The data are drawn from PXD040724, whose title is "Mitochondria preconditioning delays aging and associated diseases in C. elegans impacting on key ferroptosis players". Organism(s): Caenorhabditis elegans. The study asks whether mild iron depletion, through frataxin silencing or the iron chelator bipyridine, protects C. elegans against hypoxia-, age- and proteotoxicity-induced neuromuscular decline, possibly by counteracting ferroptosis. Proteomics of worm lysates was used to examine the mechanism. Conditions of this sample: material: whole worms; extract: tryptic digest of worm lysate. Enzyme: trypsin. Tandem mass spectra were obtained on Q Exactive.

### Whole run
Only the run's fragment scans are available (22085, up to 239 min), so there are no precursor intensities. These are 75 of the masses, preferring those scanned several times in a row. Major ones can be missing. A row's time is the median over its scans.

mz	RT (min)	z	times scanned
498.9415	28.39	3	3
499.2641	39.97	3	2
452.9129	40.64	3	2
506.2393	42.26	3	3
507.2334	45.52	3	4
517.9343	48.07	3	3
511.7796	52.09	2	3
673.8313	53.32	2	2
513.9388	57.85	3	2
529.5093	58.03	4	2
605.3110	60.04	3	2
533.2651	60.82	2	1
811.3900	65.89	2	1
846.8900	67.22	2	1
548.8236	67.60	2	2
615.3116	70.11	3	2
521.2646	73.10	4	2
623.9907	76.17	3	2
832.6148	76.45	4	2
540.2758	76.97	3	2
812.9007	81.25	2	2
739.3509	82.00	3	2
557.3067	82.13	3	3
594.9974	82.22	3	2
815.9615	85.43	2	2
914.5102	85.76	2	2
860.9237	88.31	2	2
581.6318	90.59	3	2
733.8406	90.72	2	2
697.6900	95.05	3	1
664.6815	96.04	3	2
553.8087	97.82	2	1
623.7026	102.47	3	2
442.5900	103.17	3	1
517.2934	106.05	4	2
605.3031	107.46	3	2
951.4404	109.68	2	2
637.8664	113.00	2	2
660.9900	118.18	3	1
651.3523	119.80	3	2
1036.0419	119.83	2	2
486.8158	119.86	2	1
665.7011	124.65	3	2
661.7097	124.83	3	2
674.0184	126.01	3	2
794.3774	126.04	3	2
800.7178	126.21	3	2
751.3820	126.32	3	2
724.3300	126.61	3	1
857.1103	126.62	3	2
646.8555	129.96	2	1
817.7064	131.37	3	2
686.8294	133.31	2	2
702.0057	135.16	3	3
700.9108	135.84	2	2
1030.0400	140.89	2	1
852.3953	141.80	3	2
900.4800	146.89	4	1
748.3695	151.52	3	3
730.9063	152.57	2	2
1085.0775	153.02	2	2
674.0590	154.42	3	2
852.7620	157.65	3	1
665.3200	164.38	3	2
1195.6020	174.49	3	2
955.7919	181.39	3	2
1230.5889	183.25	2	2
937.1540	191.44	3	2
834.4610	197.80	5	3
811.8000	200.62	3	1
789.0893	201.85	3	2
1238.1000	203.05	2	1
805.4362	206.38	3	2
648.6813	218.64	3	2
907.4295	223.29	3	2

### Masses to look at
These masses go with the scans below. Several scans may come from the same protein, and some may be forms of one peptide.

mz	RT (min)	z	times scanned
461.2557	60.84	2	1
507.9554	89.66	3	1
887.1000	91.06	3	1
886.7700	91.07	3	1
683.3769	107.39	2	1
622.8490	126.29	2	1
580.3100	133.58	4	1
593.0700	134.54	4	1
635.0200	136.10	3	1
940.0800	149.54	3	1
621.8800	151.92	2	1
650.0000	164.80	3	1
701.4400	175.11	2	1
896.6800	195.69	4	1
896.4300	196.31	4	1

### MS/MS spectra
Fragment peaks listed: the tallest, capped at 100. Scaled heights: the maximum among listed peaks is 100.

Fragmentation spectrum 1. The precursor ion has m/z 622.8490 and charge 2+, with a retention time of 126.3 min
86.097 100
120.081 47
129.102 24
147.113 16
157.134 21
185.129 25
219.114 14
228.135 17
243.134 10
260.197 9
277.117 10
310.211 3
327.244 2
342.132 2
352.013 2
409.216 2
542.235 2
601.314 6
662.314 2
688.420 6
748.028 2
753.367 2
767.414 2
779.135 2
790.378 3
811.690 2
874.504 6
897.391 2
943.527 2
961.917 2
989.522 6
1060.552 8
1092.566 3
Peaks accounted for: 147.113: y1; 688.420: y6; 874.504: y7; 989.522: y8; 1060.552: y9; 185.129: b2; 129.102: y1-H2O; 157.134: a2; 86.097: imm. L/I
Ranked matches:
1) LAADWTDIIVK: 0.98
From: Actin-related protein 10 (arp-11, Q9GYR2)

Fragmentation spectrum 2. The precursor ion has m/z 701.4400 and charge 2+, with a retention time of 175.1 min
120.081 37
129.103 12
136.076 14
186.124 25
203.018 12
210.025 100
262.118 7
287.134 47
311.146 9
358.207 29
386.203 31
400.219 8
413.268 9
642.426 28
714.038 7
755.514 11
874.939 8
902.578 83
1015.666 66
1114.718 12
Peaks accounted for: 642.426: y5; 755.514: y6; 902.578: y7; 1015.666: y8; 1114.718: y9; 287.134: b3; 386.203: b4; 358.207: a4; 120.081: imm. F
Ranked matches:
1) TANVIFLLQIIR at M+1: 0.90
From: Uso1_p115_head domain-containing protein (uso-1, G5EGG0)

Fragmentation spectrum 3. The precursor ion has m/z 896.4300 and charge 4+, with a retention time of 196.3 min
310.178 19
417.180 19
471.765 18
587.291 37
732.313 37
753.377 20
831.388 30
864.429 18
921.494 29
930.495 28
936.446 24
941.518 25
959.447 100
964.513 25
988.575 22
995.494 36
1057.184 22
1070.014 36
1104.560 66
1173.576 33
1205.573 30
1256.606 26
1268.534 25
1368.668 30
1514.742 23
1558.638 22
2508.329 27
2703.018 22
Peaks accounted for: 310.178: y2; 753.377: y6; 587.291: y10++; 1514.742: y13; 995.494: y17++; 1104.560: y19++; 732.313: b6; 831.388: b7; 959.447: b8; 1173.576: b10; 1205.573: b21++
Ranked matches:
1) LPNEDYVQLTSDAFAQYLFGHSSVFINSEYK: 0.90
From: Staphylococcal nuclease domain-containing protein 1 (tsn-1, Q19328)

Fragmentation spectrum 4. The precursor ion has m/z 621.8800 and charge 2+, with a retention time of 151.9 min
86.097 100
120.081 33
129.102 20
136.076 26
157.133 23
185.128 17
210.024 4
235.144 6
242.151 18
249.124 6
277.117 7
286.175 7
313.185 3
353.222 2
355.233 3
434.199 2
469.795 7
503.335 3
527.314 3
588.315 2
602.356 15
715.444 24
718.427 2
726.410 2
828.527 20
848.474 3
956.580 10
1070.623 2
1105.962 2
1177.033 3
Peaks accounted for: 602.356: y5; 715.444: y6; 828.527: y7; 956.580: y8; 286.175: b3; 527.314: b5; 469.795: y8-H2O++; 157.133: internal AI-CO; 185.128: internal AI; 242.151: internal IQ; 313.185: internal AIQ; 355.233: internal IQL; 86.097: imm. L/I
Ranked matches:
1) TAIQLISNLLR at M+1: 0.80
2) something unlisted: 0.20
From: Uso1_p115_head domain-containing protein (uso-1, G5EGG0), if the peptide is right

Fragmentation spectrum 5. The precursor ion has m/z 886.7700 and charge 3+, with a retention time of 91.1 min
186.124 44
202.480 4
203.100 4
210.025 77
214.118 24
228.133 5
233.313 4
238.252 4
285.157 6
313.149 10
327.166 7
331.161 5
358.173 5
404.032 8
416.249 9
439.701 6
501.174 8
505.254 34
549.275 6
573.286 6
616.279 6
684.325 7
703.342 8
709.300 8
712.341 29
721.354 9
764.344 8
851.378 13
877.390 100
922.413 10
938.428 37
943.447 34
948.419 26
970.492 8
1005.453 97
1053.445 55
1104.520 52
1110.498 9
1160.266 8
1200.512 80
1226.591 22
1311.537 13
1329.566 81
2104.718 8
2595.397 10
Peaks accounted for: 549.275: y5; 709.300: y6; 877.390: y8; 948.419: y9; 1005.453: y10; 1104.520: y11; 214.118: b2; 358.173: b4; 943.447: b9; 1226.591: b12; 721.354: b15++; 1110.498: b11-NH3; 684.325: b14-NH3++; 712.341: b15-H2O++; 186.124: a2; 228.133: internal VGA; 501.174: internal PAC(cam)GD
Ranked matches:
1) NVGSLDKNDPSVGTGIVGAPAC(cam)GDVMK: 0.90
From: NIF system FeS cluster assembly NifU N-terminal domain-containing protein (iscu-1, O45948)

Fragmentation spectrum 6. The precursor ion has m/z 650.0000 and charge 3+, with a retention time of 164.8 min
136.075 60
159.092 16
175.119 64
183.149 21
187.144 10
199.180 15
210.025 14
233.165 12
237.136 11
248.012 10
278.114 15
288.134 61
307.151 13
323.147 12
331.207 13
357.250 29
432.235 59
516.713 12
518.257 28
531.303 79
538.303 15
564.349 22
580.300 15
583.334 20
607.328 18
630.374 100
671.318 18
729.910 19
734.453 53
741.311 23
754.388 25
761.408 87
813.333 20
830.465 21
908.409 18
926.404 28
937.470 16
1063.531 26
Peaks accounted for: -
Ranked matches: none found

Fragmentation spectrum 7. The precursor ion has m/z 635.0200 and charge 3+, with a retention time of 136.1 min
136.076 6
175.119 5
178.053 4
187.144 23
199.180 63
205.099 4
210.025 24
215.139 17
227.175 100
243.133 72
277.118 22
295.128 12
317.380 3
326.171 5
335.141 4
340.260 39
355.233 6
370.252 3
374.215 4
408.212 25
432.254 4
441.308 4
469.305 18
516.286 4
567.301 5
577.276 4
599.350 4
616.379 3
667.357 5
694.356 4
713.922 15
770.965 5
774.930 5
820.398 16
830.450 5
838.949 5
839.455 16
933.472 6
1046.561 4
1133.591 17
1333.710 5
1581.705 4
Peaks accounted for: 175.119: y1; 432.254: y3; 820.398: y6; 933.472: y7; 1046.561: y8; 1133.591: y9; 567.301: y9++; 1333.710: y11; 667.357: y11++; 838.949: y14++; 227.175: b2; 830.450: y14-NH3++; 199.180: a2
Ranked matches:
1) LIETLSLSLIC(cam)LDKER: 0.99
From: Actin-related protein 10 (arp-11, Q9GYR2)

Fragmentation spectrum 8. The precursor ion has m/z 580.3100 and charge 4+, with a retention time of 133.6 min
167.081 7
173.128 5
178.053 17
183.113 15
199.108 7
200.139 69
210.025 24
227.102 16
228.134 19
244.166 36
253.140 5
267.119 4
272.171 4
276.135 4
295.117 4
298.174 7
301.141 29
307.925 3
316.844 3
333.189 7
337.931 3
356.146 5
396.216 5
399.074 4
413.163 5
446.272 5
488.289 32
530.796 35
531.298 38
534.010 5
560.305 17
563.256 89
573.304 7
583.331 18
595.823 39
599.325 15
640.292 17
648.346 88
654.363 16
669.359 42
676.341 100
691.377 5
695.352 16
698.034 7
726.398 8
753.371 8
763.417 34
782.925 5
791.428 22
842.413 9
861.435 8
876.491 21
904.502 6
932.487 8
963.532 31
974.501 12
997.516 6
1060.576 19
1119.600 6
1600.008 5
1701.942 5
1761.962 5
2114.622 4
Peaks accounted for: -
Ranked matches: no reliable match

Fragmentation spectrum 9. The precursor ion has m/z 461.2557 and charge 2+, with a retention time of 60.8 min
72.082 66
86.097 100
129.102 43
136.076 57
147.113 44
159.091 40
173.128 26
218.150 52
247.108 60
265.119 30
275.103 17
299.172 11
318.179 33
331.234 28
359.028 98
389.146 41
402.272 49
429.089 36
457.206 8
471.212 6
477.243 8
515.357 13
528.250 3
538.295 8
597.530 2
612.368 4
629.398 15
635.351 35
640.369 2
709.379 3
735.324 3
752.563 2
Peaks accounted for: 147.113: y1; 218.150: y2; 331.234: y3; 402.272: y4; 515.357: y5; 629.398: y6; 129.102: y1-H2O; 612.368: y6-NH3; 275.103: b2-H2O; 389.146: b3-H2O; 265.119: a2; 299.172: internal NLA; 86.097: imm. L/I; 136.076: imm. Y
Ranked matches:
1) EYNLALAK: 0.99
From: Staphylococcal nuclease domain-containing protein 1 (tsn-1, Q19328)

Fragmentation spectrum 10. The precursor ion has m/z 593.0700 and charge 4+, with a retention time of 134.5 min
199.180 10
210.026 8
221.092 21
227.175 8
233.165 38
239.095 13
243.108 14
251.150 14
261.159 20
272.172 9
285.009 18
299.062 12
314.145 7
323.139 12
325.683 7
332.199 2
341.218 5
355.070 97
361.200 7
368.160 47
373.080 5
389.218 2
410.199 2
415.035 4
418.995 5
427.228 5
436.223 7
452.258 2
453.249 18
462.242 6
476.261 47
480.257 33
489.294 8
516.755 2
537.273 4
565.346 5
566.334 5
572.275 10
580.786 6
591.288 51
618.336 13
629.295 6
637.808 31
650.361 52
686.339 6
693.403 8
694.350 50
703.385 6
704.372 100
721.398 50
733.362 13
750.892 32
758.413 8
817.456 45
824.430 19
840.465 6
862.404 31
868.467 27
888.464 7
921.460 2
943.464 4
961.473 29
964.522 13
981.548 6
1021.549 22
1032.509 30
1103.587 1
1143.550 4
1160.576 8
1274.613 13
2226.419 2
Peaks accounted for: -
Ranked matches: no peptide assigned

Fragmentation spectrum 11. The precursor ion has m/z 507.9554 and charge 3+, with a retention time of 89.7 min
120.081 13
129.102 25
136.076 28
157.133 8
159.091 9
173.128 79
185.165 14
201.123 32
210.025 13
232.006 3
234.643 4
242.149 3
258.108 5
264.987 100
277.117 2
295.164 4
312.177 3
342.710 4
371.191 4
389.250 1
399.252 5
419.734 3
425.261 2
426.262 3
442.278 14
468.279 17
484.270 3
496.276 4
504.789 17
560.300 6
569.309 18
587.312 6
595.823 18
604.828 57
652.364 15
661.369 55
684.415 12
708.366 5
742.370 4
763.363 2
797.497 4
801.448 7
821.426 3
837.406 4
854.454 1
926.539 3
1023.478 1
Peaks accounted for: 468.279: y3; 234.643: y3++; 419.734: y7++; 504.789: y9++; 569.309: y10++; 604.828: y11++; 661.369: y12++; 201.123: b2; 560.300: y10-H2O++; 595.823: y11-H2O++; 652.364: y12-H2O++; 496.276: b5-H2O; 587.312: b12-H2O++; 173.128: a2; 242.149: internal GLA; 258.108: internal AEG; 371.191: internal IAEG
Ranked matches:
1) SLIAEGLALADHRR: 0.90
From: Staphylococcal nuclease domain-containing protein 1 (tsn-1, Q19328)
Another precursor seems to contribute: VTDKVYFDMEIGGKPIGR/4 at m/z 507.02, with 442.278: y4; 684.415: y7; 797.497: y8; 926.539: y9

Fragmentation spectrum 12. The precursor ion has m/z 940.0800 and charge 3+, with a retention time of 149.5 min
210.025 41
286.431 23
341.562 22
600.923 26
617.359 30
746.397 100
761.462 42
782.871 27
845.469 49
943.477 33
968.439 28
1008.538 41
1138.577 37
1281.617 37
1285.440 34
Peaks accounted for: 617.359: y5; 746.397: y6; 845.469: y7; 1008.538: y8
Ranked matches:
1) NFFGGGQQDEDEDNGAEYVETLVER: 0.60
2) something unlisted: 0.40
From: Uso1_p115_head domain-containing protein (uso-1, G5EGG0), if the peptide is right

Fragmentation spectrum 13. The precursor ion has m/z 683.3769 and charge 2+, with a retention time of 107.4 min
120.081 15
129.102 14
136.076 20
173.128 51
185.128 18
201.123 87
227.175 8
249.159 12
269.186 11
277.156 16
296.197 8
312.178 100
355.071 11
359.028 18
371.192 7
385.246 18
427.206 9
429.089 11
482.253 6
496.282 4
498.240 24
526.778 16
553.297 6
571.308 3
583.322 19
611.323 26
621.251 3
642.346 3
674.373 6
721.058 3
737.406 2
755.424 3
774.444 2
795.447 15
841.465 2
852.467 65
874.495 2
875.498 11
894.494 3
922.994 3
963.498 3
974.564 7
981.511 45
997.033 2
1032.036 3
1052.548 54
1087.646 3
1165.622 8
Against scan 11, this peptide measures about 156.11 Da lighter. Shared peaks include scan 11's b2. Moved by the same mass, divided by the ion's charge: that scan's y3 to 312.178 (y2 here), y11++ to 526.778 (y10++ here), y12++ to 583.322 (y11++ here).
Peaks accounted for: 312.178: y2; 427.206: y3; 498.240: y4; 611.323: y5; 795.447: y7; 852.467: y8; 981.511: y9; 1052.548: y10; 526.778: y10++; 1165.622: y11; 583.322: y11++; 201.123: b2; 385.246: b4; 571.308: b6; 755.424: b8; 963.498: y9-H2O; 482.253: y9-H2O++; 296.197: b3-H2O; 553.297: b6-H2O; 173.128: a2; 674.373: p-H2O++; 185.128: internal IA; 227.175: internal LI; 371.192: internal IAEG
Ranked matches:
1) SLIAEGLALADHR: 0.99
From: Staphylococcal nuclease domain-containing protein 1 (tsn-1, Q19328)

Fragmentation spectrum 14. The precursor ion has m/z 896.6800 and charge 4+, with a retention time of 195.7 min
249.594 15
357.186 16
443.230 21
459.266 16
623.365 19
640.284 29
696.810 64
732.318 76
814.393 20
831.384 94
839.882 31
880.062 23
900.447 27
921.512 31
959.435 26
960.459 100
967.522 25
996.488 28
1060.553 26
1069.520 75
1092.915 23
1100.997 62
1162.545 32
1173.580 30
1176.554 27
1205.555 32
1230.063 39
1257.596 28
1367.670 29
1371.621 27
Relative to scan 3, this peptide measures about 1.00 Da heavier. Shared peaks include scan 3's b6, b7, b8 and b10.
Peaks accounted for: 640.284: y5; 900.447: y7; 1367.670: y12; 960.459: y16++; 1069.520: y18++; 1162.545: y20++; 732.318: b6; 831.384: b7; 959.435: b8; 1173.580: b10
Ranked matches:
1) LPNEDYVQLTSDAFAQ(deam)YLFGHSSVFINSEYK: 0.80
2) something unlisted: 0.20
From: Staphylococcal nuclease domain-containing protein 1 (tsn-1, Q19328), if the peptide is right

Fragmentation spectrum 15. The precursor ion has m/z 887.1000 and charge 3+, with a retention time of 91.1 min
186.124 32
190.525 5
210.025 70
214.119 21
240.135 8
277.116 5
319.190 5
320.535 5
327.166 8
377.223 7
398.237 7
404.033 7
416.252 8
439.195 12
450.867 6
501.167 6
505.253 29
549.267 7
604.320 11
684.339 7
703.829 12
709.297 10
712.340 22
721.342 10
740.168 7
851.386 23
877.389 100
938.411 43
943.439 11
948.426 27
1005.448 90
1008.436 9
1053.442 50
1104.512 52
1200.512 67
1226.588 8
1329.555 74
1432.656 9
Peaks accounted for: 377.223: y3; 549.267: y5; 709.297: y6; 877.389: y8; 439.195: y8++; 948.426: y9; 1005.448: y10; 1104.512: y11; 214.119: b2; 943.439: b9; 1226.588: b12; 721.342: b15++; 684.339: b14-NH3++; 712.340: b15-H2O++; 186.124: a2; 240.135: internal APA
Ranked matches:
1) NVGSLDKNDPSVGTGIVGAPAC(cam)GDVMK at M+1: 0.90
From: NIF system FeS cluster assembly NifU N-terminal domain-containing protein (iscu-1, O45948)

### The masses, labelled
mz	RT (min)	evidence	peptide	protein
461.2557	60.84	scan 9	EYNLALAK	tsn-1
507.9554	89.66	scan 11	SLIAEGLALADHRR	tsn-1
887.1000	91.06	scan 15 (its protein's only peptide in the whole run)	NVGSLDKNDPSVGTGIVGAPAC(cam)GDVMK at M+1	iscu-1 (rests on one peptide)
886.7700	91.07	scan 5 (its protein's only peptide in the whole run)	NVGSLDKNDPSVGTGIVGAPAC(cam)GDVMK	iscu-1 (rests on one peptide)
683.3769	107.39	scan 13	SLIAEGLALADHR	tsn-1
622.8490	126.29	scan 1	LAADWTDIIVK	arp-11
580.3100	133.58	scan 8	unassigned	-
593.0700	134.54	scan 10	unassigned	-
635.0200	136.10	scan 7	LIETLSLSLIC(cam)LDKER	arp-11
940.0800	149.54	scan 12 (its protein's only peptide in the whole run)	NFFGGGQQDEDEDNGAEYVETLVER (uncertain)	uso-1, if the peptide is right (rests on one peptide)
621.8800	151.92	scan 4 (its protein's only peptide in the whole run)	TAIQLISNLLR at M+1 (uncertain)	uso-1, if the peptide is right (rests on one peptide)
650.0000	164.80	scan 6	unassigned	-
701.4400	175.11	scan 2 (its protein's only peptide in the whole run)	TANVIFLLQIIR at M+1	uso-1 (rests on one peptide)
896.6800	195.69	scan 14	LPNEDYVQLTSDAFAQ(deam)YLFGHSSVFINSEYK (uncertain)	tsn-1, if the peptide is right
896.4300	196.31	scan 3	LPNEDYVQLTSDAFAQYLFGHSSVFINSEYK	tsn-1

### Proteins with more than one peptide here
- Scans 1 and 7: 2 peptides of Actin-related protein 10 (arp-11, Q9GYR2). These scans cover residues 192-207 and 372-382 of its 384 residues.
- Scans 3, 9, 11 and 13: 4 peptides of Staphylococcal nuclease domain-containing protein 1 (tsn-1, Q19328). These scans cover residues 804-842 and 865-878 of its 914 residues. Scan 14 may belong here too.